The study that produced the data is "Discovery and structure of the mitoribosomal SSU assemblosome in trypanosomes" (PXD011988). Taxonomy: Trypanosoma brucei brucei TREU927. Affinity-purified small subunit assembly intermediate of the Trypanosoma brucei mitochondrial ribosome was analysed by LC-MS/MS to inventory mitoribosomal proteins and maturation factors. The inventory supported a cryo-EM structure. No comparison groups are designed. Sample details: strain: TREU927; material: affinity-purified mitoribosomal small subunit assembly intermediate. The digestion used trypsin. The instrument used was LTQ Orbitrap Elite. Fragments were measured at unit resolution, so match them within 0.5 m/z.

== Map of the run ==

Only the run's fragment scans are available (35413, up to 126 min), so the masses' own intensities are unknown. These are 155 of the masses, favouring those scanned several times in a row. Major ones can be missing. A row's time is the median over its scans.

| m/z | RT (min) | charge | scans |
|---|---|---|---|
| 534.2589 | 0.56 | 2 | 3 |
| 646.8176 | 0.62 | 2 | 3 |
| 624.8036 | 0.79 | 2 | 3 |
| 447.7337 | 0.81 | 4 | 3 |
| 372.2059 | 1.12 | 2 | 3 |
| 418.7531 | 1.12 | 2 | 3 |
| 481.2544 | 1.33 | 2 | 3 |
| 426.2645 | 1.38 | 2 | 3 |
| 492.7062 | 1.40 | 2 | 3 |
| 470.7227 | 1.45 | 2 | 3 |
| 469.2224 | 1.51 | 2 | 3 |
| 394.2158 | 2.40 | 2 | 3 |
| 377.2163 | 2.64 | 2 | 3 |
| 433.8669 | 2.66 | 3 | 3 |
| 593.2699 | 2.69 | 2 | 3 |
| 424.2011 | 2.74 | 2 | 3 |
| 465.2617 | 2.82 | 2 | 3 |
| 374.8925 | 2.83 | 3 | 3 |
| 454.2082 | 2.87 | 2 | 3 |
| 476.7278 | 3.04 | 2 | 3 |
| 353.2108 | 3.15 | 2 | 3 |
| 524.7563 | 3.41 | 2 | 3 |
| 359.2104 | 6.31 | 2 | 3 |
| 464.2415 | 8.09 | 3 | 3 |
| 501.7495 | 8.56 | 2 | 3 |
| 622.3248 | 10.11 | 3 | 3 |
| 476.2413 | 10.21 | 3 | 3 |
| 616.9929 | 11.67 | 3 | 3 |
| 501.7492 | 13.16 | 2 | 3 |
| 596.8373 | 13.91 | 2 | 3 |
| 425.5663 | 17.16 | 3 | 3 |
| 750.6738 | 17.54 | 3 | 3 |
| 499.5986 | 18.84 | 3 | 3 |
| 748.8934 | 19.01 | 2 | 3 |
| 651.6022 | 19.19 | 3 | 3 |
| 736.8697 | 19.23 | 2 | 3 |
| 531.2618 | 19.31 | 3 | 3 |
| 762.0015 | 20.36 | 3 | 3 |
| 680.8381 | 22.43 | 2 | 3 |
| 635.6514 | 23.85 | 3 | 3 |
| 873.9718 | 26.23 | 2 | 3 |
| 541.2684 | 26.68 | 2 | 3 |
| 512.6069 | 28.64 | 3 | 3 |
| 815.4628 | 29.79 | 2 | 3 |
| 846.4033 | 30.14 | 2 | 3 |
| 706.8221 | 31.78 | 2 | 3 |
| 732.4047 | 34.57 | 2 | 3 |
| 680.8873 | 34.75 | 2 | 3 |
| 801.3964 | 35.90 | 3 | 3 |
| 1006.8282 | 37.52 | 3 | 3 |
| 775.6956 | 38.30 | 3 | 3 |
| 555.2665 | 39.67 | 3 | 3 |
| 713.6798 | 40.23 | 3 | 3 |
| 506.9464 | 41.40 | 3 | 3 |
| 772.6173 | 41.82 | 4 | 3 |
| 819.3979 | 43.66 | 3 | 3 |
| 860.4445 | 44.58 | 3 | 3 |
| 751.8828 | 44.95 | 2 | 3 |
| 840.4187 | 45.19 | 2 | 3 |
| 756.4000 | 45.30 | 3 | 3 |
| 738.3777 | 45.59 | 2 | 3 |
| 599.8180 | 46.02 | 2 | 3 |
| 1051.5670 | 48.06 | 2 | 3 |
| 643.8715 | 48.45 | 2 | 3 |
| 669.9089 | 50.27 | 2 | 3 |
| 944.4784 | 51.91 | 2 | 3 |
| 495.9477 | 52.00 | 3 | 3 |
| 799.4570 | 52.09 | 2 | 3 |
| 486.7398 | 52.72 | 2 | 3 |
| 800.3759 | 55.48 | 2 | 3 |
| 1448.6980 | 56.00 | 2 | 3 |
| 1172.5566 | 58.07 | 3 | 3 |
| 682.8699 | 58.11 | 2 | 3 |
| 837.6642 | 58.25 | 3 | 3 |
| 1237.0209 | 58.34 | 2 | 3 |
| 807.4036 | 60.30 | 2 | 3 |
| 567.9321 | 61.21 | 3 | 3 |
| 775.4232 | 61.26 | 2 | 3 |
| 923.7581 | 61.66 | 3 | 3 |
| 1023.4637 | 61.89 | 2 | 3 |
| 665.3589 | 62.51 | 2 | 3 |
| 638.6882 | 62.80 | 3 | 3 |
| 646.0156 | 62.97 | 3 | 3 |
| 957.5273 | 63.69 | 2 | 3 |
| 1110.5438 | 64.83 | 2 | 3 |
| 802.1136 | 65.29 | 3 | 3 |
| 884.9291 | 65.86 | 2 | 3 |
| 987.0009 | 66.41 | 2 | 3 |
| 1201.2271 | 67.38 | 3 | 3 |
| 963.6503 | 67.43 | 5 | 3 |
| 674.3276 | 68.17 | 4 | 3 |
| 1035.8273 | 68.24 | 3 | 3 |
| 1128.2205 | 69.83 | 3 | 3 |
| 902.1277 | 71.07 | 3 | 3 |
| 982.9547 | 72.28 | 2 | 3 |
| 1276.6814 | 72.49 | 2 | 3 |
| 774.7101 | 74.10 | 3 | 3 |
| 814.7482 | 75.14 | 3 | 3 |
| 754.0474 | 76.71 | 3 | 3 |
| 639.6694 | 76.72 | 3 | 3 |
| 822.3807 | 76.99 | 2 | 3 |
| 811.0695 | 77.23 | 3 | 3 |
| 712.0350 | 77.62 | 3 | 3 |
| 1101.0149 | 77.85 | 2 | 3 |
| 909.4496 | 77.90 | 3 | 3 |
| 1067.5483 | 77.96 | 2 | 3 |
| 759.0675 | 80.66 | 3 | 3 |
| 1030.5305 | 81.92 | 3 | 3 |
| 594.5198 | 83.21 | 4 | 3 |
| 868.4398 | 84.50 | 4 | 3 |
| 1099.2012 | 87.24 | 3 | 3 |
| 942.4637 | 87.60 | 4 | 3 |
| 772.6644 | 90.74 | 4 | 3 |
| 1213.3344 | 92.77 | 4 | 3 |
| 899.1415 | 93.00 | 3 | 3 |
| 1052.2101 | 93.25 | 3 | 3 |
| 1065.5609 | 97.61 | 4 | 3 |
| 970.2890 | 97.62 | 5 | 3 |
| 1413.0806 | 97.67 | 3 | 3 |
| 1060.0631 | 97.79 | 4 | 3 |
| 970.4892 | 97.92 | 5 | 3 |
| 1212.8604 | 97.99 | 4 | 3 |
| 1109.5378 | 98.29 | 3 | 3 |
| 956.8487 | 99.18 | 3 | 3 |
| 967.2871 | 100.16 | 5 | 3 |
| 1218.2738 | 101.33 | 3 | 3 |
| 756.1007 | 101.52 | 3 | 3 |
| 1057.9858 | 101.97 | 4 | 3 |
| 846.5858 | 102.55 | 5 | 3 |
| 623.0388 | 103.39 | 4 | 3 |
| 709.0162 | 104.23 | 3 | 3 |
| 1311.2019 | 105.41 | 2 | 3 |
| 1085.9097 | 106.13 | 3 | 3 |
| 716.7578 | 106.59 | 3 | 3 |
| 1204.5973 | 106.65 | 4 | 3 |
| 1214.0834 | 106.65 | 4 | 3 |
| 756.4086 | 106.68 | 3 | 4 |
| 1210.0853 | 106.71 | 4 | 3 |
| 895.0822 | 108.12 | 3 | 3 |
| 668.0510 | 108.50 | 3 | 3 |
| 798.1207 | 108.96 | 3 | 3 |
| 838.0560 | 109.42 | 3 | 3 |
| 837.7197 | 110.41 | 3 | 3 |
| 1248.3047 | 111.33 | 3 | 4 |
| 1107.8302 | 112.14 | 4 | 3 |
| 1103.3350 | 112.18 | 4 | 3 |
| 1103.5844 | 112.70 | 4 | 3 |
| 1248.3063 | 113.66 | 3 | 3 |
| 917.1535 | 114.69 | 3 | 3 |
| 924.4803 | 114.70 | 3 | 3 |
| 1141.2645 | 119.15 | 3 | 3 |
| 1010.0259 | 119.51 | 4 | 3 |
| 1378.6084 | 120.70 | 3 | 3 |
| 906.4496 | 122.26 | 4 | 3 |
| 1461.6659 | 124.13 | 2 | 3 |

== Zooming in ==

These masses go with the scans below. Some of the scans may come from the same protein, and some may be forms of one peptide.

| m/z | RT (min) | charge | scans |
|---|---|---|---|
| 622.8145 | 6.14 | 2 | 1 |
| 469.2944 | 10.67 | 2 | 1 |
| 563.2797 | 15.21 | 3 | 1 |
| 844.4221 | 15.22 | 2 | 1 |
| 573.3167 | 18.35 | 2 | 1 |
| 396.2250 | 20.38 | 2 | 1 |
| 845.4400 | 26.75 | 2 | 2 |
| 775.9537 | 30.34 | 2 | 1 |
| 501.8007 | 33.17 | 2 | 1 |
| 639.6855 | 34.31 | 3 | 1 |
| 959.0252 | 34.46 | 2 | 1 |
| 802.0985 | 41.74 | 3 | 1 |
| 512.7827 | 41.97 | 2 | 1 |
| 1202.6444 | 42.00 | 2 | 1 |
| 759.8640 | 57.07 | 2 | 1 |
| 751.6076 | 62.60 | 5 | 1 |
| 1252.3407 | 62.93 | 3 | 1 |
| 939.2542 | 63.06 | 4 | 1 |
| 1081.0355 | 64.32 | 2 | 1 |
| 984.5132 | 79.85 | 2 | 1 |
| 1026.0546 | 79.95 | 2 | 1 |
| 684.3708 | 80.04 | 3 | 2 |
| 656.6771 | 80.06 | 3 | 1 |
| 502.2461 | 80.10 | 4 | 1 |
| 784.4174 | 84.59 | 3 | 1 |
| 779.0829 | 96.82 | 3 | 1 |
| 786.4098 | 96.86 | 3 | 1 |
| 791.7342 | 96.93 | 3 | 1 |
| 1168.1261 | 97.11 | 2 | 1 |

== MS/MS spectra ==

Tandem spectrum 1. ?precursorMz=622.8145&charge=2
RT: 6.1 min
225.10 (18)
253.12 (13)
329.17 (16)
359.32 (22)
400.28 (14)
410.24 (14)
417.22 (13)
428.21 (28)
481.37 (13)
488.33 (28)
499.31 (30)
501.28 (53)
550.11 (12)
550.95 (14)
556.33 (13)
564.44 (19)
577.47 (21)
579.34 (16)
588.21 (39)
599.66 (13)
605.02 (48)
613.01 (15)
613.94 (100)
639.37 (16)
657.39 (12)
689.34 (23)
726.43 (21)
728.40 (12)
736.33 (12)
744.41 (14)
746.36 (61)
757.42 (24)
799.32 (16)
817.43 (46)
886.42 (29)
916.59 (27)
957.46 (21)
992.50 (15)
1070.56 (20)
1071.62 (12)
Fragment annotation: 501.28 y4, 588.21 y5, 689.34 y6, 746.36 y7, 817.43 y8, 916.59 y9, 329.17 b4, 428.21 b5, 499.31 b6, 556.33 b7, 657.39 b8, 744.41 b9, 1070.56 b12, 410.24 b5-H2O, 481.37 b6-H2O, 639.37 b8-H2O, 726.43 b9-H2O, 400.28 a5, 613.94 prec-H2O(2+), 1071.62 b12 13C
Putative peptide: ASAVVAGTSPDNR 0.99
Protein: Uncharacterized protein (Tb11.18.0009, Q386U1)

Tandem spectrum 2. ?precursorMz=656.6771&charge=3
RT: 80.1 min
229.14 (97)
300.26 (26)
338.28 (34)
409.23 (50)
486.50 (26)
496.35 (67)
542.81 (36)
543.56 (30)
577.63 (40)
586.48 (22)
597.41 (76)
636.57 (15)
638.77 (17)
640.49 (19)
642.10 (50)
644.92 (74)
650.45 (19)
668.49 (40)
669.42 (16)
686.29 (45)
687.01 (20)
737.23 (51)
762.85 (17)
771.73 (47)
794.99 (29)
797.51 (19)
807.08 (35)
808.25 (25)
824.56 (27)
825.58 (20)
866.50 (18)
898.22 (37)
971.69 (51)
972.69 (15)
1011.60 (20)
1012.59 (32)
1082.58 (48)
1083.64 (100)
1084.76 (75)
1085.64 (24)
Fragment annotation: 338.28 y2, 409.23 y3, 496.35 y4, 597.41 y5, 668.49 y6, 797.51 y7, 640.49 b7, 824.56 b9, 971.69 b10, 486.50 b10(2+), 542.81 b11(2+), 586.48 b12(2+), 686.29 b14(2+), 737.23 b15(2+), 650.45 y6-H2O, 866.50 y8-H2O, 577.63 b12-H2O(2+), 642.10 b13-H2O(2+), 771.73 b16-H2O(2+), 807.08 b17-H2O(2+), 669.42 y6 13C, 972.69 b10 13C
Putative peptide: LPSAEAAALFLSEATSAYR 0.90
Protein: Uncharacterized protein (Tb11.18.0009, Q386U1)

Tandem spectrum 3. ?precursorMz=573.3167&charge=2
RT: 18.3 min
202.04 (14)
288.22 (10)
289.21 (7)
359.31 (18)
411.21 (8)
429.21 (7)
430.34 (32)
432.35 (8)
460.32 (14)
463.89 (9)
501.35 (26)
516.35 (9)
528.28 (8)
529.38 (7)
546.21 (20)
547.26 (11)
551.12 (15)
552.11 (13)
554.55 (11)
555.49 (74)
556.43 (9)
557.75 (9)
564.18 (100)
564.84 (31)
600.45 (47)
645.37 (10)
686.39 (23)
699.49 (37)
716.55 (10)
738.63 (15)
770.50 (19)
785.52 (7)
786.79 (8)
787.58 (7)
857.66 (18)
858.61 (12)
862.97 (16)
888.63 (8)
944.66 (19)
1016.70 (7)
Fragment annotation: 288.22 y2, 359.31 y3, 430.34 y4, 501.35 y5, 600.45 y6, 699.49 y7, 770.50 y8, 857.66 y9, 944.66 y10, 516.35 y11(2+), 202.04 b2, 289.21 b3, 546.21 b6, 645.37 b7, 716.55 b8, 463.89 y10-H2O(2+), 429.21 b5-H2O, 528.28 b6-H2O, 564.18 prec-H2O(2+), 858.61 y9 13C
Putative peptide: NSSSAVVAAAIR 0.99
Protein: Uncharacterized protein (Tb11.18.0009, Q386U1)

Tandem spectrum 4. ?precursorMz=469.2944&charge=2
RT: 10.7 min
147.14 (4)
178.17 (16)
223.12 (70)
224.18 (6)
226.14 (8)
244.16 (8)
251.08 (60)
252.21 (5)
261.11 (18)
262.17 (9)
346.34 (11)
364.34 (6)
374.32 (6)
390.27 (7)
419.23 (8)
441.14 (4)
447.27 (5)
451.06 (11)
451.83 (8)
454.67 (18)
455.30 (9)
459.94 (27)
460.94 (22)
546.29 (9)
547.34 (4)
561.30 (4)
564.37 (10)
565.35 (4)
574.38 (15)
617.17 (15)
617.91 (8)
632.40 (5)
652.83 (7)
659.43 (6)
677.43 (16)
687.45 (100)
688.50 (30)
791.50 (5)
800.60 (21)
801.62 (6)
Fragment annotation: 147.14 y1, 261.11 y2, 374.32 y3, 574.38 y5, 687.45 y6, 800.60 y7, 251.08 b2, 364.34 b3, 564.37 b5, 677.43 b6, 791.50 b7, 244.16 y2-NH3, 455.30 y4-H2O, 346.34 b3-H2O, 447.27 b4-H2O, 546.29 b5-H2O, 659.43 b6-H2O, 223.12 a2, 565.35 b5 13C, 688.50 y6 13C, 801.62 y7 13C
Putative peptide: HILTVINK 0.99
Protein: Uncharacterized protein (Tb11.18.0009, Q386U1)

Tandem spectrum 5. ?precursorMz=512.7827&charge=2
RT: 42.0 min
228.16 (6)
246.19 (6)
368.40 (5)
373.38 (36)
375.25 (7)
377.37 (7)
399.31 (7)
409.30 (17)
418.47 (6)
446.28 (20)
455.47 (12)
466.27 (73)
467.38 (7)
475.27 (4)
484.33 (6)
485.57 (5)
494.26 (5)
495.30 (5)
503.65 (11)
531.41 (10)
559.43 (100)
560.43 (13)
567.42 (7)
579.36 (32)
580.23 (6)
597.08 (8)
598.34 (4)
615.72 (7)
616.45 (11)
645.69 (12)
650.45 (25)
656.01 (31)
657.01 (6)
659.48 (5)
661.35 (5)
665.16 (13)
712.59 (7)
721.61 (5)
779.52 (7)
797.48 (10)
Fragment annotation: 246.19 y2, 409.30 y3, 466.27 y4, 579.36 y5, 650.45 y6, 797.48 y7, 399.31 y7(2+), 484.33 y9(2+), 228.16 b3, 375.25 b4, 446.28 b5, 559.43 b6, 616.45 b7, 779.52 b8, 598.34 b7-H2O, 531.41 a6, 503.65 prec-H2O(2+), 467.38 y4 13C, 560.43 b6 13C, 580.23 y5 13C
Putative peptide: GGLFALGYAR 0.99
Protein: Uncharacterized protein (Tb11.18.0009, Q386U1)

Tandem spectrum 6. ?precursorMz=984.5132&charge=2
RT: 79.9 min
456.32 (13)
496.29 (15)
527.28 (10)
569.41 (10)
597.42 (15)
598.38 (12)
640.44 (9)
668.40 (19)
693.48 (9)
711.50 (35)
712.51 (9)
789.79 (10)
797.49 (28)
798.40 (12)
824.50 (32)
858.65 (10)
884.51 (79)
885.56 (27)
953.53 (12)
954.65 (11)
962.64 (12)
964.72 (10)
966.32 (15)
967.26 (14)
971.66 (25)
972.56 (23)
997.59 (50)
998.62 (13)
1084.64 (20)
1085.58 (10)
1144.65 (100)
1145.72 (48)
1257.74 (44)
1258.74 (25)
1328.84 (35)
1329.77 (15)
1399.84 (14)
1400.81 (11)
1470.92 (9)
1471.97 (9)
Same neutral mass as scan 2, in a different charge state and at about the same time. The peaks in common include that scan's b7, b9, b10, y4, y5, y6 and y7.
Fragment annotation: 496.29 y4, 597.42 y5, 668.40 y6, 797.49 y7, 884.51 y8, 997.59 y9, 1144.65 y10, 1257.74 y11, 1328.84 y12, 1399.84 y13, 1470.92 y14, 569.41 b6, 640.44 b7, 711.50 b8, 824.50 b9, 971.66 b10, 1084.64 b11, 693.48 b8-H2O, 953.53 b10-H2O, 712.51 b8 13C, 798.40 y7 13C, 885.56 y8 13C, 998.62 y9 13C, 1085.58 b11 13C, 1145.72 y10 13C, 1258.74 y11 13C, 1329.77 y12 13C, 1400.81 y13 13C, 1471.97 y14 13C
Putative peptide: LPSAEAAALFLSEATSAYR 0.90
Protein: Uncharacterized protein (Tb11.18.0009, Q386U1)

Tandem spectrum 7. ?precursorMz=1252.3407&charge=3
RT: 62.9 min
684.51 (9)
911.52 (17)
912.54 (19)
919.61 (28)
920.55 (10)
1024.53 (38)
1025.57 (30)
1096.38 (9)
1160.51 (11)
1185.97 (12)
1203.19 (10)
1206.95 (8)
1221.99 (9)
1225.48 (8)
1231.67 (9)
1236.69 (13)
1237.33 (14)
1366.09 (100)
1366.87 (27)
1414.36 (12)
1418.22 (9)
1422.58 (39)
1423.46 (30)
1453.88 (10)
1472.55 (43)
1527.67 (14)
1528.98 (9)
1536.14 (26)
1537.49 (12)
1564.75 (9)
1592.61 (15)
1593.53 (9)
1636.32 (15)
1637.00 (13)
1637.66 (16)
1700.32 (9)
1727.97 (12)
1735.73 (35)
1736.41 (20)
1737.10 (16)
Fragment annotation: 919.61 y9, 1737.10 y18, 1366.09 y27(2+), 1422.58 y28(2+), 1536.14 y30(2+), 1592.61 y31(2+), 1636.32 y32(2+), 1700.32 y33(2+), 1735.73 y34(2+), 1203.19 y35(3+), 684.51 b6, 911.52 b8, 1236.69 b11, 1564.75 b14, 1418.22 b27(2+), 1453.88 b28(2+), 1024.53 b9 or y30(3+), 920.55 y9 13C
Putative peptide: FHAQSLQVLPDSIQSLRPVGTSASTVDAAAHALLPR via the M+1 peak 0.85 / FHAQSLQVLPDSIQ[Deamidated]SLRPVGTSASTVDAAAHALLPR 0.05
Protein: Uncharacterized protein (Tb11.18.0009, Q386U1)

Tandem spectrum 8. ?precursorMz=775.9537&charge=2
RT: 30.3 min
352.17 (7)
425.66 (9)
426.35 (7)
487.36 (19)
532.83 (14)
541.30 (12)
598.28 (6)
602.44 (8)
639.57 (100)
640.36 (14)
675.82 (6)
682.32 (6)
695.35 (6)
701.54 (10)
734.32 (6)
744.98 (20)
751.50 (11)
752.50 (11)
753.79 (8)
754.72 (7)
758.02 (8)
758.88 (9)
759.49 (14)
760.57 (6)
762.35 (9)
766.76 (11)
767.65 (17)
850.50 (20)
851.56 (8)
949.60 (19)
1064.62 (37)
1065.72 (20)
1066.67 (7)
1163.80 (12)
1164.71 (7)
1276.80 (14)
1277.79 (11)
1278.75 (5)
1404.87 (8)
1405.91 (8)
Fragment annotation: 487.36 y4, 602.44 y5, 701.54 y6, 541.30 b5, 751.50 b7, 850.50 b8, 949.60 b9, 1064.62 b10, 1163.80 b11, 1276.80 b12, 1404.87 b13, 734.32 b7-NH3, 766.76 prec-H2O(2+), 851.56 b8 13C, 1065.72 b10 13C, 1164.71 b11 13C, 1277.79 b12 13C, 1405.91 b13 13C
Putative peptide: RANQAPLVVDVLQK 0.99
Protein: Uncharacterized protein (Tb11.18.0009, Q386U1)

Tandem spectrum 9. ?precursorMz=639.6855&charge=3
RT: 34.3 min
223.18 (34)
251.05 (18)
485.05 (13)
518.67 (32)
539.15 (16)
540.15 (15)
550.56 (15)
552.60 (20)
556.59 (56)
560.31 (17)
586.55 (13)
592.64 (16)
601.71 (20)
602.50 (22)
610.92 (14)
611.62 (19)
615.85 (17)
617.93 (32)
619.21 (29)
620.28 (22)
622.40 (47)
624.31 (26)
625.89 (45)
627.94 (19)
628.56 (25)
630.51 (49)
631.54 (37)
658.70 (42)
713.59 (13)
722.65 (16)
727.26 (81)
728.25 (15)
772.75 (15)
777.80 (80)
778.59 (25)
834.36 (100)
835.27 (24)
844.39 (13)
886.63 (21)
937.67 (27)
Fragment annotation: 630.51 y5, 844.39 y7, 552.60 y10(2+), 601.71 y11(2+), 658.70 y12(2+), 727.26 y13(2+), 485.05 y13(3+), 777.80 y14(2+), 518.67 y14(3+), 834.36 y15(2+), 556.59 y15(3+), 610.92 y16(3+), 251.05 b2, 722.65 b13(2+), 713.59 b13-H2O(2+), 223.18 a2
Putative peptide: SYLTHLVASTTLRPTEK 0.99
Protein: Uncharacterized protein (Tb11.18.0009, Q386U1)

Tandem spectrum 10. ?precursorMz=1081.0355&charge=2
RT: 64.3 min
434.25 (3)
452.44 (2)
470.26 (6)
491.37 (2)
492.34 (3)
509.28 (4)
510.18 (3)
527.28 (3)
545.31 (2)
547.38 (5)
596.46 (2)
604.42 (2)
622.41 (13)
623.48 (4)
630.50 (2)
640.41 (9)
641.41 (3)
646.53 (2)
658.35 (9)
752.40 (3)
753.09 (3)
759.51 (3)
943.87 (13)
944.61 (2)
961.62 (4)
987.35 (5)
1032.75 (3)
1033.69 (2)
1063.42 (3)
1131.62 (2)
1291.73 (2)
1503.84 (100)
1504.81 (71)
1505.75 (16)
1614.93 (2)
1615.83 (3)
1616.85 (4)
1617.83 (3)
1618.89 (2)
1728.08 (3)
Fragment annotation: 434.25 y3, 547.38 y4, 646.53 y5, 759.51 y6, 961.62 y8, 1032.75 y9, 1131.62 y10, 1503.84 y13, 752.40 y13(2+), 1616.85 y14, 943.87 y17(2+), 987.35 y18(2+), 545.31 b6, 658.35 b7, 1614.93 b16, 1728.08 b17, 944.61 y8-NH3, 527.28 b6-H2O, 640.41 b7-H2O, 630.50 a7, 1033.69 y9 13C, 1504.81 y13 13C, 1617.83 y14 13C
Putative peptide: STSPTAIPC[Carbamidomethyl]DVASDLVIQMR 0.99
Protein: Uncharacterized protein (Tb11.18.0009, Q386U1)

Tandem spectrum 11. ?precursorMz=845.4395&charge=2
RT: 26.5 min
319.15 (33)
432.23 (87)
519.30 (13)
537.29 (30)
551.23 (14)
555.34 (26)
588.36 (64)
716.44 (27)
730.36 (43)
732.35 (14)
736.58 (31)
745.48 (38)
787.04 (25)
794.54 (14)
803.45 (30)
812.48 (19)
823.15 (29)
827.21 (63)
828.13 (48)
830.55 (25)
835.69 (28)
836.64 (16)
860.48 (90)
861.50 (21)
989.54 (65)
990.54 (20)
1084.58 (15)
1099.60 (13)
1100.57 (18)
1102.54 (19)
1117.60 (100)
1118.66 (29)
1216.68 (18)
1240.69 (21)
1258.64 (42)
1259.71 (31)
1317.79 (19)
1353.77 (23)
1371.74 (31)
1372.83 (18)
Fragment annotation: 319.15 y3, 432.23 y4, 588.36 y6, 716.44 y7, 803.45 y8, 860.48 y9, 989.54 y10, 1117.60 y11, 1216.68 y12, 1317.79 y13, 745.48 y15(2+), 830.55 b8, 1102.54 b11, 1258.64 b13, 1371.74 b14, 1099.60 y11-H2O, 1100.57 y11-NH3, 555.34 b6-H2O, 812.48 b8-H2O, 1084.58 b11-H2O, 1240.69 b13-H2O, 1353.77 b14-H2O, 861.50 y9 13C, 990.54 y10 13C, 1118.66 y11 13C, 1259.71 b13 13C, 1372.83 b14 13C
Putative peptide: TVTATVQEGSQGVLGSR 0.99
Protein: Uncharacterized protein (Tb11.18.0009, Q386U1)

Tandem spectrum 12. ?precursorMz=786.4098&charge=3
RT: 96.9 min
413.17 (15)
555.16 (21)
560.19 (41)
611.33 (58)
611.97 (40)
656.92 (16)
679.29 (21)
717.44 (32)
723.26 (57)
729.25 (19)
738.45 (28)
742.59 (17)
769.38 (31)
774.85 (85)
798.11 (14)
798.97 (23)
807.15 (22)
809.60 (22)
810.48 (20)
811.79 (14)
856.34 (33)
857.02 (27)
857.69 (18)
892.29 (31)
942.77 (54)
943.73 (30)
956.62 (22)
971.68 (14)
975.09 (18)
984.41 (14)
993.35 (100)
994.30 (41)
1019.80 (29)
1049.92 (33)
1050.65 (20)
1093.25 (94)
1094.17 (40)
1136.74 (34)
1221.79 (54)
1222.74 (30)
Fragment annotation: nothing assigned
Putative peptide: no peptide assigned

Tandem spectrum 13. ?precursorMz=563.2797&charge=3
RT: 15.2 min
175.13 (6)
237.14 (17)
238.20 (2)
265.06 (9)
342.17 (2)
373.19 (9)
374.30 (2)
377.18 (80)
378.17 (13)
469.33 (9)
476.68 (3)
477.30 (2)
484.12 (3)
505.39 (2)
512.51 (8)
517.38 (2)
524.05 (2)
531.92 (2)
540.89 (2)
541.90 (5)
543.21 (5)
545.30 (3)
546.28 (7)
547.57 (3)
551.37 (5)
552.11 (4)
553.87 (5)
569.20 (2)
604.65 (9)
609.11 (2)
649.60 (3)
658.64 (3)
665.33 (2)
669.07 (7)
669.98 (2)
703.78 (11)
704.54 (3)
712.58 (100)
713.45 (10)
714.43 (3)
Fragment annotation: 175.13 y1, 373.19 y3, 543.21 y5, 476.68 y9(2+), 512.51 y10(2+), 604.65 y12(2+), 669.07 y13(2+), 712.58 y14(2+), 265.06 b2, 552.11 b5, 469.33 y14-H2O(3+), 237.14 a2 or y4(2+), 703.78 y14-NH3(2+) or y14-H2O(2+), 374.30 y3 13C
Putative peptide: TYSEAIATHGNAVPTR 0.90
Protein: Uncharacterized protein (Tb11.18.0009, Q386U1)

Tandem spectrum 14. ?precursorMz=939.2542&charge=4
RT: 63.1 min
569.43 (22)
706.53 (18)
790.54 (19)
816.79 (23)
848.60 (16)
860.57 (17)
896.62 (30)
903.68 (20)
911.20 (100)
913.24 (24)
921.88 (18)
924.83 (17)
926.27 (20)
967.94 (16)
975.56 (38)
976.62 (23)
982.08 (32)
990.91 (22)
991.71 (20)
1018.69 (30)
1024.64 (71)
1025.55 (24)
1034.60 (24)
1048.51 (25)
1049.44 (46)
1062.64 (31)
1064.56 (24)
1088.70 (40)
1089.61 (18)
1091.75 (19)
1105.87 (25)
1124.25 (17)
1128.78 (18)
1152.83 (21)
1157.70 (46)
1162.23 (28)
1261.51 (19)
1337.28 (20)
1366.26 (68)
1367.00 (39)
Fragment annotation: 569.43 y5, 706.53 y6, 848.60 y8, 1034.60 y10, 911.20 y27(3+), 1157.70 y34(3+), 1024.64 b9, 1124.25 b33(3+), 1025.55 b9 13C
Putative peptide: FHAQSLQVLPDSIQSLRPVGTSASTVDAAAHALLPR 0.90
Protein: Uncharacterized protein (Tb11.18.0009, Q386U1)

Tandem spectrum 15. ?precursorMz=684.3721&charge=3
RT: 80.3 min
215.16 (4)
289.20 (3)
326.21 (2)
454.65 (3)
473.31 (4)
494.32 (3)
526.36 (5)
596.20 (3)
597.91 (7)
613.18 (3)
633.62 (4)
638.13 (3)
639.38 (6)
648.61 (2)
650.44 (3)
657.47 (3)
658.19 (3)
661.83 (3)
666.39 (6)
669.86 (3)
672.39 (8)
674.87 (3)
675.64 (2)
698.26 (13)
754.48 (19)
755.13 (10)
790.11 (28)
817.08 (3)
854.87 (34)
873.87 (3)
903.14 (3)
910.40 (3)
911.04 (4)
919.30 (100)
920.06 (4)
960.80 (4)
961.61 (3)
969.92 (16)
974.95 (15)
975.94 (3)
Fragment annotation: 289.20 y2, 597.91 y10(2+), 633.62 y11(2+), 754.48 y13(2+), 790.11 y14(2+), 854.87 y15(2+), 919.30 y16(2+), 969.92 y17(2+), 215.16 b2, 473.31 b4, 657.47 b6, 326.21 b3-H2O, 639.38 b6-H2O, 698.26 y12(2+) or b13-H2O(2+)
Putative peptide: LTEEAIEAALLC[Carbamidomethyl]VLVHNR 0.99
Protein: Uncharacterized protein (Tb11.18.0009, Q386U1)

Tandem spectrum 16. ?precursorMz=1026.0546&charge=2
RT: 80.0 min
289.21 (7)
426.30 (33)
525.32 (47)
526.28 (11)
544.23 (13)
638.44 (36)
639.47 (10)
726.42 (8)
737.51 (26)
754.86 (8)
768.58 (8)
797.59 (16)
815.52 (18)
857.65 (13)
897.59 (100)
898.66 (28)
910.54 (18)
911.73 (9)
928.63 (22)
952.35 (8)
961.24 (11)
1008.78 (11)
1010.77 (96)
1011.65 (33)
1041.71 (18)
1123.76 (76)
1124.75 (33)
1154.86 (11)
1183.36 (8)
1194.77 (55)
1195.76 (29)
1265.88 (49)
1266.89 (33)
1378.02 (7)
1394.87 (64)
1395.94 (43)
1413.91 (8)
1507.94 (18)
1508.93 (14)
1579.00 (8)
Fragment annotation: 289.21 y2, 426.30 y3, 525.32 y4, 638.44 y5, 737.51 y6, 897.59 y7, 1010.77 y8, 1123.76 y9, 1194.77 y10, 1265.88 y11, 1394.87 y12, 1507.94 y13, 754.86 y13(2+), 1579.00 y14, 544.23 b5, 857.65 b8, 928.63 b9, 1041.71 b10, 1154.86 b11, 1413.91 b13, 1378.02 y12-NH3, 768.58 b7-H2O, 910.54 b9-H2O, 898.66 y7 13C, 911.73 b9-H2O 13C, 1011.65 y8 13C, 1124.75 y9 13C, 1195.76 y10 13C, 1266.89 y11 13C, 1395.94 y12 13C
Putative peptide: LTEEAIEAALLC[Carbamidomethyl]VLVHNR 0.99
Protein: Uncharacterized protein (Tb11.18.0009, Q386U1)

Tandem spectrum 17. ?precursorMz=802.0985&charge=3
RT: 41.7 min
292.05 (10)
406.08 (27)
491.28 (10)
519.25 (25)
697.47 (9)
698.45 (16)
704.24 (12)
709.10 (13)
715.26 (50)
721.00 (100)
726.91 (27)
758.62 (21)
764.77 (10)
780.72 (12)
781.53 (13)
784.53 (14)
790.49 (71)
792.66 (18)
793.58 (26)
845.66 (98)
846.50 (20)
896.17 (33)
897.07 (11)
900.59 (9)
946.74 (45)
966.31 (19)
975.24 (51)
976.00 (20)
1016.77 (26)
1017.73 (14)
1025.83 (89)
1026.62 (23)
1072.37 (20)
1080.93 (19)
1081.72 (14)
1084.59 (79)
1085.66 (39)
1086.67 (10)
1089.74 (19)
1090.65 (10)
Fragment annotation: 698.45 y6, 704.24 y13(2+), 845.66 y16(2+), 896.17 y17(2+), 946.74 y18(2+), 975.24 y19(2+), 1025.83 y20(2+), 1089.74 y21(2+), 726.91 y21(3+), 764.77 y22(3+), 715.26 b7, 1016.77 y20-H2O(2+), 697.47 b7-H2O, 519.25 b11-H2O(2+), 784.53 a8
Putative peptide: ILQTGTTPSVGGVNHEDPTVLLR 0.90
Protein: Uncharacterized protein (Tb11.18.0009, Q386U1)

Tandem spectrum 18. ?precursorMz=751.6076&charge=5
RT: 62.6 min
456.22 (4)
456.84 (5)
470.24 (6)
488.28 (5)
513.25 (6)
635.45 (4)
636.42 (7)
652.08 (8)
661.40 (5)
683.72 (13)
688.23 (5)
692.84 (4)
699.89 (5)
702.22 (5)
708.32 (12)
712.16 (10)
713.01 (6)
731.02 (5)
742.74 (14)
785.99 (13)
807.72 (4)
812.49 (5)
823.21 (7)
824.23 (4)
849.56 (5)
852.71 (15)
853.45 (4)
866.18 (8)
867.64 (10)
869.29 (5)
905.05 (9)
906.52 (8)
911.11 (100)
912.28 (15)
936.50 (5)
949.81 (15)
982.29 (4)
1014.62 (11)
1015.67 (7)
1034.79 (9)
Fragment annotation: 1034.79 y10, 911.11 y27(3+), 812.49 b7
Putative peptide: FHAQSLQVLPDSIQSLRPVGTSASTVDAAAHALLPR 0.60
Protein: Uncharacterized protein (Tb11.18.0009, Q386U1), if the peptide is right

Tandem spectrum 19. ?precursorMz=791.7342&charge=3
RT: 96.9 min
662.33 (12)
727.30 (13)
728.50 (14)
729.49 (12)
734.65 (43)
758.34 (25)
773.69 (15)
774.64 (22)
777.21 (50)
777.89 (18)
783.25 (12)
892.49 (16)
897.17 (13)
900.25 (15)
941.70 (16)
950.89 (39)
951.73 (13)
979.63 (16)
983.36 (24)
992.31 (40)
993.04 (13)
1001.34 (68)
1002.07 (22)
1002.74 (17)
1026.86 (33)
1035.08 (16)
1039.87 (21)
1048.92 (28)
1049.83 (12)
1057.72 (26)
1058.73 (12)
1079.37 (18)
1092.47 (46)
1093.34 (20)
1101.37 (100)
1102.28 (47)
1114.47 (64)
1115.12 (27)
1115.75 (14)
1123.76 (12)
Fragment annotation: nothing assigned
Putative peptide: no confident match

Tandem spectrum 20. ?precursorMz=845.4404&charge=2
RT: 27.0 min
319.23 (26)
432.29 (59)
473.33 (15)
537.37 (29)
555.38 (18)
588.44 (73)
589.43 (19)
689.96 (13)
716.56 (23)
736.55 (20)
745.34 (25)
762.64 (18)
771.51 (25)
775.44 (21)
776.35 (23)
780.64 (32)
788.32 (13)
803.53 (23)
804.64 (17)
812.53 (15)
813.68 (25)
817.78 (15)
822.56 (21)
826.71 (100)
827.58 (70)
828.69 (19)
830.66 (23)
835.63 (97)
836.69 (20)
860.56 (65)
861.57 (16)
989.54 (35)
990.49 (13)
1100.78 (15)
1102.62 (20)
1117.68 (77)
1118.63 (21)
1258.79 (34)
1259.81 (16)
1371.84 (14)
The same precursor as scan 11. The peaks in common include that scan's y3, y4, y6, y7, y8, y9, y10 and y11.
Fragment annotation: 319.23 y3, 432.29 y4, 588.44 y6, 716.56 y7, 803.53 y8, 860.56 y9, 989.54 y10, 1117.68 y11, 830.66 b8, 1102.62 b11, 1258.79 b13, 1371.84 b14, 736.55 y15-H2O(2+), 555.38 b6-H2O, 812.53 b8-H2O, 589.43 y6 13C, 861.57 y9 13C, 990.49 y10 13C, 1118.63 y11 13C, 1259.81 b13 13C
Putative peptide: TVTATVQEGSQGVLGSR 0.99
Protein: Uncharacterized protein (Tb11.18.0009, Q386U1)

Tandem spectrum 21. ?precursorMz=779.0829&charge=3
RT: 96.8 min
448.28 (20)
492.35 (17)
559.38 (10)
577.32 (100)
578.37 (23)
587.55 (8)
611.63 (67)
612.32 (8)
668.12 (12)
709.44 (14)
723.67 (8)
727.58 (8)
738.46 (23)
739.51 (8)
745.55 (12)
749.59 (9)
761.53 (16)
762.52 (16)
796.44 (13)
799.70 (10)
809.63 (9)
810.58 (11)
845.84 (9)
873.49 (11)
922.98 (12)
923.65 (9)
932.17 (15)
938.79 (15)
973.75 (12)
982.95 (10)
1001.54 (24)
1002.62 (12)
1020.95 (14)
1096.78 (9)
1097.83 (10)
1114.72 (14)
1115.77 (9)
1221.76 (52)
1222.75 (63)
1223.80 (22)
Fragment annotation: 492.35 y4, 738.46 y6, 809.63 y7, 938.79 y8, 1221.76 y10, 611.63 y10(2+), 668.12 y11(2+), 845.84 y14(2+), 745.55 b8, 873.49 b9, 1001.54 b10, 1114.72 b11, 799.70 b15(2+), 739.51 y6 13C, 1002.62 b10 13C, 1115.77 b11 13C
Putative peptide: TASLTTAVQQLPWEAFVTLMK 0.90
Protein: Uncharacterized protein (Tb11.18.0009, Q386U1)

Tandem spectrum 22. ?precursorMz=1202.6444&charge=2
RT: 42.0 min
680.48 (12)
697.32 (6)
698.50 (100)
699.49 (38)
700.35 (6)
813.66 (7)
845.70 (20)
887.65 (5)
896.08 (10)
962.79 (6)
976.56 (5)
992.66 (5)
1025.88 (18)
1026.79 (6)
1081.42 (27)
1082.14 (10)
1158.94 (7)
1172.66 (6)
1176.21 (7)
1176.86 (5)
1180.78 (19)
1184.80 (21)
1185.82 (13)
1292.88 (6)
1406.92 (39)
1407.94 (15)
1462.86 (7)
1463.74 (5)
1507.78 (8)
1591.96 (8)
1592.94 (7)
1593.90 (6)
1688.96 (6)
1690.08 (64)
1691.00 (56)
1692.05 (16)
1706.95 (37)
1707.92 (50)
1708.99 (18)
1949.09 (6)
Same neutral mass as scan 17, at another charge and at about the same time. Shared peaks include scan 17's y16(2+), y17(2+) and y20(2+).
Fragment annotation: 813.66 y7, 1292.88 y11, 1406.92 y13, 1690.08 y16, 845.70 y16(2+), 896.08 y17(2+), 1949.09 y19, 1025.88 y20(2+), 1462.86 b15, 1591.96 b16, 1706.95 b17, 680.48 y6-H2O, 1176.86 y10-NH3, 1688.96 b17-H2O, 698.50 y6 or b7-NH3, 1407.94 y13 13C, 1463.74 b15 13C, 1691.00 y16 13C
Putative peptide: ILQTGTTPSVGGVNHEDPTVLLR 0.90
Protein: Uncharacterized protein (Tb11.18.0009, Q386U1)

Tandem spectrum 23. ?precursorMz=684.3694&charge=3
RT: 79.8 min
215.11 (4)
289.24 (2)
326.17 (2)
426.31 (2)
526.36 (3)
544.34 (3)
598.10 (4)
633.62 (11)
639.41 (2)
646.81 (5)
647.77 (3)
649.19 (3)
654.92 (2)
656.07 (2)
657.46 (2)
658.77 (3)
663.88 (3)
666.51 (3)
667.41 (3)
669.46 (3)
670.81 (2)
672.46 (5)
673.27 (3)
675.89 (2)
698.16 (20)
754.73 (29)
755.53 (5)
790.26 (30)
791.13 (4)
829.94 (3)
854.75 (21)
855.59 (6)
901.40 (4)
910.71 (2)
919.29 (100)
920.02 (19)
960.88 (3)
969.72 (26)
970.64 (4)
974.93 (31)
The same precursor as scan 15. The peaks in common include scan 15's y2, y10(2+), y11(2+), y13(2+), y14(2+), y15(2+), y16(2+) and y17(2+).
Fragment annotation: 289.24 y2, 426.31 y3, 598.10 y10(2+), 633.62 y11(2+), 698.16 y12(2+), 754.73 y13(2+), 790.26 y14(2+), 854.75 y15(2+), 919.29 y16(2+), 969.72 y17(2+), 215.11 b2, 544.34 b5, 657.46 b6, 326.17 b3-H2O, 639.41 b6-H2O
Putative peptide: LTEEAIEAALLC[Carbamidomethyl]VLVHNR 0.99
Protein: Uncharacterized protein (Tb11.18.0009, Q386U1)

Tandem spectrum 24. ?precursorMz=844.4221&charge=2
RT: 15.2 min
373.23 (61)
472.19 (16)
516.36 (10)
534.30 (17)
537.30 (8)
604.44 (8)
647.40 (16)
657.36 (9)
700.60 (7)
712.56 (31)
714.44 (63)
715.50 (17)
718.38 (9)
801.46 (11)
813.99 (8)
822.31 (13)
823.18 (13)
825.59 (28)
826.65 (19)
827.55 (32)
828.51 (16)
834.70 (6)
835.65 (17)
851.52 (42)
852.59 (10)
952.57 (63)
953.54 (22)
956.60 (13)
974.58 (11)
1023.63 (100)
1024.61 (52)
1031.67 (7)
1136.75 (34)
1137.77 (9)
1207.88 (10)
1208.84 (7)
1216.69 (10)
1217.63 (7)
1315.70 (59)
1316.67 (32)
Same neutral mass as scan 13, at another charge and at about the same time. The peaks in common include that scan's y3, y12(2+) and y14(2+).
Fragment annotation: 373.23 y3, 657.36 y6, 714.44 y7, 851.52 y8, 952.57 y9, 1023.63 y10, 1136.75 y11, 1207.88 y12, 604.44 y12(2+), 712.56 y14(2+), 974.58 b9, 1031.67 b10, 516.36 b10(2+), 1216.69 b12, 1315.70 b13, 534.30 b5-H2O, 647.40 b6-H2O, 718.38 b7-H2O, 956.60 b9-H2O, 835.65 prec-H2O(2+), 715.50 y7 13C, 852.59 y8 13C, 953.54 y9 13C, 1024.61 y10 13C, 1137.77 y11 13C, 1208.84 y12 13C, 1217.63 b12 13C, 1316.67 b13 13C
Putative peptide: TYSEAIATHGNAVPTR 0.99
Protein: Uncharacterized protein (Tb11.18.0009, Q386U1)

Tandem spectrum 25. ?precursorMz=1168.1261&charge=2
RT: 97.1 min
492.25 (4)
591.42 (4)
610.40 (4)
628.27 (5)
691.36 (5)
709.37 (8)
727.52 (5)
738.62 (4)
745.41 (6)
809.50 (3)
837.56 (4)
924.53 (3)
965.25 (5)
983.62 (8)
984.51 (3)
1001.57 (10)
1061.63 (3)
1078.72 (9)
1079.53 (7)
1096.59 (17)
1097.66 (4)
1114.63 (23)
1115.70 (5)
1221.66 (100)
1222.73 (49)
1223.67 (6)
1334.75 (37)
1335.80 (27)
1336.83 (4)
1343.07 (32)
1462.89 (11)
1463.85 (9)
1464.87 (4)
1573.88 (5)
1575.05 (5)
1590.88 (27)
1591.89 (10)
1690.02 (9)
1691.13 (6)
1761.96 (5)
The same neutral mass as scan 21, at another charge and at about the same time. The peaks in common include scan 21's b8, b10, b11, y4, y6, y7 and y10.
Fragment annotation: 492.25 y4, 591.42 y5, 738.62 y6, 809.50 y7, 1221.66 y10, 1334.75 y11, 1462.89 y12, 1590.88 y13, 1690.02 y14, 745.41 b8, 1001.57 b10, 1114.63 b11, 1573.88 y13-NH3, 628.27 b7-H2O, 727.52 b8-H2O, 983.62 b10-H2O, 1096.59 b11-H2O, 1115.70 b11 13C, 1222.73 y10 13C, 1335.80 y11 13C, 1463.85 y12 13C, 1575.05 y13-NH3 13C, 1591.89 y13 13C, 1691.13 y14 13C
Putative peptide: TASLTTAVQQLPWEAFVTLMK 0.90
Protein: Uncharacterized protein (Tb11.18.0009, Q386U1)

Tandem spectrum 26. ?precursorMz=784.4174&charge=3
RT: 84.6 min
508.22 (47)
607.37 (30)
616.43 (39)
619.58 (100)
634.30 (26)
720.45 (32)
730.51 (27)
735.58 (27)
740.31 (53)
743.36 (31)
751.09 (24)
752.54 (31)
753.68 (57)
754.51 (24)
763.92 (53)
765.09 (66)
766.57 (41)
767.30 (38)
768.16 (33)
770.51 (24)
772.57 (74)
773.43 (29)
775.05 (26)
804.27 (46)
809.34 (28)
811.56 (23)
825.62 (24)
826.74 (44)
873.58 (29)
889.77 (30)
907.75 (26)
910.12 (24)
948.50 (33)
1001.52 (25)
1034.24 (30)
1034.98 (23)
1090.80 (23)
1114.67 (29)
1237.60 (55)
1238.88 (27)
Against scan 25, the neutral mass is about 15.99 Da heavier. Recurring here: scan 25's b10 and b11. Moved by the same mass: scan 25's y4 to 508.22, y5 to 607.37, y7 to 825.62, y10 to 1237.60.
Fragment annotation: 508.22 y4, 607.37 y5, 825.62 y7, 1237.60 y10, 619.58 y10(2+), 740.31 y12(2+), 804.27 y13(2+), 873.58 b9, 1001.52 b10, 1114.67 b11, 763.92 b14(2+)
Putative peptide: TASLTTAVQQLPWEAFVTLM[Oxidation]K 0.90
Protein: Uncharacterized protein (Tb11.18.0009, Q386U1)

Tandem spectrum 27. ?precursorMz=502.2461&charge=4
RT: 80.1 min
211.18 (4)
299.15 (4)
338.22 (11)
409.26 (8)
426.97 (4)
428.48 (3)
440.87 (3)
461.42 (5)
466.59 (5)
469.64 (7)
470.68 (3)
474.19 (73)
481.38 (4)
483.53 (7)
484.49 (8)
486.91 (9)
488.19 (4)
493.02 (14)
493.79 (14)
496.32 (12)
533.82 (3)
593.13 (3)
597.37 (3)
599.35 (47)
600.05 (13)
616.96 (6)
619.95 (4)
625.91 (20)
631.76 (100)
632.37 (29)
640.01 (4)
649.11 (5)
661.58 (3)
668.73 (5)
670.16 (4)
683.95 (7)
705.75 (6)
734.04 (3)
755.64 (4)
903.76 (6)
Fragment annotation: 338.22 y2, 409.26 y3, 496.32 y4, 597.37 y5, 683.95 y12(2+), 211.18 b2
Putative peptide: LPSAEAAALFLSEATSAYR plus a potassium ion in place of a proton (+37.956 Da), site not determined 0.40
Protein: Uncharacterized protein (Tb11.18.0009, Q386U1), if the peptide is right

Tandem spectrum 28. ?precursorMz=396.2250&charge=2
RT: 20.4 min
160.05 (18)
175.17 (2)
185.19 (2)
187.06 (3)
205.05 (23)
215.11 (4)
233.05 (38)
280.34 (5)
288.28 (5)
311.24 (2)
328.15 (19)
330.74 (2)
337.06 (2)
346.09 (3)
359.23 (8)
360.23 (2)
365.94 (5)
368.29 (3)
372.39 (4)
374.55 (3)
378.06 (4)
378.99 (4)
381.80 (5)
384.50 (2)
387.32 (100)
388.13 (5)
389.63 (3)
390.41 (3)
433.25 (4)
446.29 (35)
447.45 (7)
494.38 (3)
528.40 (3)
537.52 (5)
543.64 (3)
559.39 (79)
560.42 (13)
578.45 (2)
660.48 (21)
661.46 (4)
Fragment annotation: 175.17 y1, 288.28 y2, 359.23 y3, 446.29 y4, 559.39 y5, 660.48 y6, 233.05 b2, 433.25 b4, 215.11 b2-H2O, 328.15 b3-H2O, 205.05 a2, 387.32 prec-H2O(2+), 360.23 y3 13C, 447.45 y4 13C, 560.42 y5 13C, 661.46 y6 13C
Putative peptide: MTLSALR 0.99
Protein: Uncharacterized protein (Tb11.18.0009, Q386U1)

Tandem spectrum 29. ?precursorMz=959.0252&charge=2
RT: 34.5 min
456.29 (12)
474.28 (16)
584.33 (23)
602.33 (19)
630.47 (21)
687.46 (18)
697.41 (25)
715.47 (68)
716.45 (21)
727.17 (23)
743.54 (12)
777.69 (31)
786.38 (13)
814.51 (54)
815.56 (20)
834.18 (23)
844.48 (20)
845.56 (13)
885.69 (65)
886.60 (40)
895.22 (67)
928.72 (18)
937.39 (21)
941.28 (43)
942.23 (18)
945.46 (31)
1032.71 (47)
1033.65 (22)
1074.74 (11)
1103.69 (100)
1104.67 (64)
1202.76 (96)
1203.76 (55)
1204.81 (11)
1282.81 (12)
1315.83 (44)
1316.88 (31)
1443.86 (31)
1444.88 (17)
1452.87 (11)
Same neutral mass as scan 9, at another charge and at about the same time. The peaks in common include scan 9's y5, y7, y13(2+), y14(2+) and y15(2+).
Fragment annotation: 474.28 y4, 630.47 y5, 743.54 y6, 844.48 y7, 945.46 y8, 1032.71 y9, 1103.69 y10, 1202.76 y11, 1315.83 y12, 1452.87 y13, 727.17 y13(2+), 777.69 y14(2+), 834.18 y15(2+), 602.33 b5, 715.47 b6, 814.51 b7, 885.69 b8, 1443.86 b13, 456.29 y4-H2O, 584.33 b5-H2O, 697.41 b6-H2O, 687.46 a6, 716.45 b6 13C, 815.56 b7 13C, 845.56 y7 13C, 886.60 b8 13C, 1033.65 y9 13C, 1104.67 y10 13C, 1203.76 y11 13C, 1316.88 y12 13C, 1444.88 b13 13C
Putative peptide: SYLTHLVASTTLRPTEK 0.99
Protein: Uncharacterized protein (Tb11.18.0009, Q386U1)

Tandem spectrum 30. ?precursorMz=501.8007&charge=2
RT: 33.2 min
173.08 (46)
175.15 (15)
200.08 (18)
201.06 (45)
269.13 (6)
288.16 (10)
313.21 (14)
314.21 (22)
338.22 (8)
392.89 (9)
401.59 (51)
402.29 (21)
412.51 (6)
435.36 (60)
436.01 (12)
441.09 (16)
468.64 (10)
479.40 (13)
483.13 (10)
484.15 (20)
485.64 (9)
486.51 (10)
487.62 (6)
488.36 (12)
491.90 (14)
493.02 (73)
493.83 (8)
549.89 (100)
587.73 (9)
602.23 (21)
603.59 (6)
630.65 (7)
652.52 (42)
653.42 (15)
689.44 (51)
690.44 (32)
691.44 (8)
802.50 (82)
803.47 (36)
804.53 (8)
Fragment annotation: 175.15 y1, 288.16 y2, 488.36 y4, 689.44 y6, 802.50 y7, 201.06 b2, 314.21 b3, 173.08 a2, 602.23 b6 or y5, 493.02 prec-H2O(2+), 803.47 y7 13C
Putative peptide: SLLSNSIIR 0.99
Protein: Uncharacterized protein (Tb11.18.0009, Q386U1)

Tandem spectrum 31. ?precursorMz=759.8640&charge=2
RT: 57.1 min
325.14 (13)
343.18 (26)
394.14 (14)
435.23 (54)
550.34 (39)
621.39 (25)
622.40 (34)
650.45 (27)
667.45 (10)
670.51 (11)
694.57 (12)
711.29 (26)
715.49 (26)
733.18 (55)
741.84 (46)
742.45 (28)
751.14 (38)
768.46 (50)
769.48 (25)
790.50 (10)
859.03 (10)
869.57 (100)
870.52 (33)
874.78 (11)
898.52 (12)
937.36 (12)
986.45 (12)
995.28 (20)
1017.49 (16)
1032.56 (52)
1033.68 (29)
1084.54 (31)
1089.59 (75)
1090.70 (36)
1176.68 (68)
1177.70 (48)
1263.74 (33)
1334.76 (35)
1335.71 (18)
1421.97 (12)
Fragment annotation: 435.23 y3, 550.34 y4, 621.39 y5, 768.46 y6, 869.57 y7, 1032.56 y8, 1089.59 y9, 1176.68 y10, 1263.74 y11, 1334.76 y12, 711.29 y13(2+), 343.18 b4, 650.45 b7, 898.52 b9, 1084.54 b11, 325.14 b4-H2O, 751.14 prec-H2O(2+), 769.48 y6 13C, 870.52 y7 13C, 1033.68 y8 13C, 1090.70 y9 13C, 1177.70 y10 13C, 1335.71 y12 13C
Putative peptide: PSASSGYTFADFLR 0.99
Protein: Uncharacterized protein (Tb11.18.0009, Q386U1)

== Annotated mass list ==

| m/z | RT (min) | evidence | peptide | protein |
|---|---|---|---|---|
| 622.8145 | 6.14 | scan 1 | ASAVVAGTSPDNR | Uncharacterized protein (Q386U1) |
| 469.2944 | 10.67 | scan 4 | HILTVINK | Uncharacterized protein (Q386U1) |
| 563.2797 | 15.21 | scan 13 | TYSEAIATHGNAVPTR | Uncharacterized protein (Q386U1) |
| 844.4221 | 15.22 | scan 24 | TYSEAIATHGNAVPTR | Uncharacterized protein (Q386U1) |
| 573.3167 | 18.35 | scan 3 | NSSSAVVAAAIR | Uncharacterized protein (Q386U1) |
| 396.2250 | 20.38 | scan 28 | MTLSALR | Uncharacterized protein (Q386U1) |
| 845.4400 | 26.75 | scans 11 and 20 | TVTATVQEGSQGVLGSR | Uncharacterized protein (Q386U1) |
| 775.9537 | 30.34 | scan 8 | RANQAPLVVDVLQK | Uncharacterized protein (Q386U1) |
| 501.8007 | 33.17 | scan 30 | SLLSNSIIR | Uncharacterized protein (Q386U1) |
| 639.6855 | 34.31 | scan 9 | SYLTHLVASTTLRPTEK | Uncharacterized protein (Q386U1) |
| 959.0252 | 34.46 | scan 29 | SYLTHLVASTTLRPTEK | Uncharacterized protein (Q386U1) |
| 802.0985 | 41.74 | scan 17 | ILQTGTTPSVGGVNHEDPTVLLR | Uncharacterized protein (Q386U1) |
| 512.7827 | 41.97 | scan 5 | GGLFALGYAR | Uncharacterized protein (Q386U1) |
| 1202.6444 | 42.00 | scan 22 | ILQTGTTPSVGGVNHEDPTVLLR | Uncharacterized protein (Q386U1) |
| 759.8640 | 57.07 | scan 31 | PSASSGYTFADFLR | Uncharacterized protein (Q386U1) |
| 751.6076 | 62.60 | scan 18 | FHAQSLQVLPDSIQSLRPVGTSASTVDAAAHALLPR (uncertain) | Uncharacterized protein (Q386U1), if the peptide is right |
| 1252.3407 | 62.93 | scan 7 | FHAQSLQVLPDSIQSLRPVGTSASTVDAAAHALLPR via the M+1 peak | Uncharacterized protein (Q386U1) |
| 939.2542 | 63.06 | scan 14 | FHAQSLQVLPDSIQSLRPVGTSASTVDAAAHALLPR | Uncharacterized protein (Q386U1) |
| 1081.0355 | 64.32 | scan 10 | STSPTAIPC[Carbamidomethyl]DVASDLVIQMR | Uncharacterized protein (Q386U1) |
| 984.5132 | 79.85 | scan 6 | LPSAEAAALFLSEATSAYR | Uncharacterized protein (Q386U1) |
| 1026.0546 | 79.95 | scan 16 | LTEEAIEAALLC[Carbamidomethyl]VLVHNR | Uncharacterized protein (Q386U1) |
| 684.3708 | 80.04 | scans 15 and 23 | LTEEAIEAALLC[Carbamidomethyl]VLVHNR | Uncharacterized protein (Q386U1) |
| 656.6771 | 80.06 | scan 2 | LPSAEAAALFLSEATSAYR | Uncharacterized protein (Q386U1) |
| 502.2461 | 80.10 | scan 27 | LPSAEAAALFLSEATSAYR plus a potassium ion in place of a proton (+37.956 Da), site not determined (only a guess) | Uncharacterized protein (Q386U1), if the peptide is right |
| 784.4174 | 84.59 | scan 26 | TASLTTAVQQLPWEAFVTLM[Oxidation]K | Uncharacterized protein (Q386U1) |
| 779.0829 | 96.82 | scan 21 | TASLTTAVQQLPWEAFVTLMK | Uncharacterized protein (Q386U1) |
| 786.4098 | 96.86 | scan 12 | not assigned | - |
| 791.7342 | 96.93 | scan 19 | not assigned | - |
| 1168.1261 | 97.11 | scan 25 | TASLTTAVQQLPWEAFVTLMK | Uncharacterized protein (Q386U1) |

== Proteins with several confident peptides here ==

- Scans 1, 2, 3, 4, 5, 6, 7, 8, 9, 10, 11, 13, 14, 15, 16, 17, 20, 21, 22, 23, 24, 25, 26, 28, 29, 30 and 31: 17 peptides of Uncharacterized protein (Tb11.18.0009, Q386U1). These scans cover residues 2-15, 104-126, 178-213, 223-230, 248-302, 322-330, 354-384, 411-444, 453-470, 475-487, 521-543 and 567-576 of its 642 residues. Scans 18 and 27 may belong here too.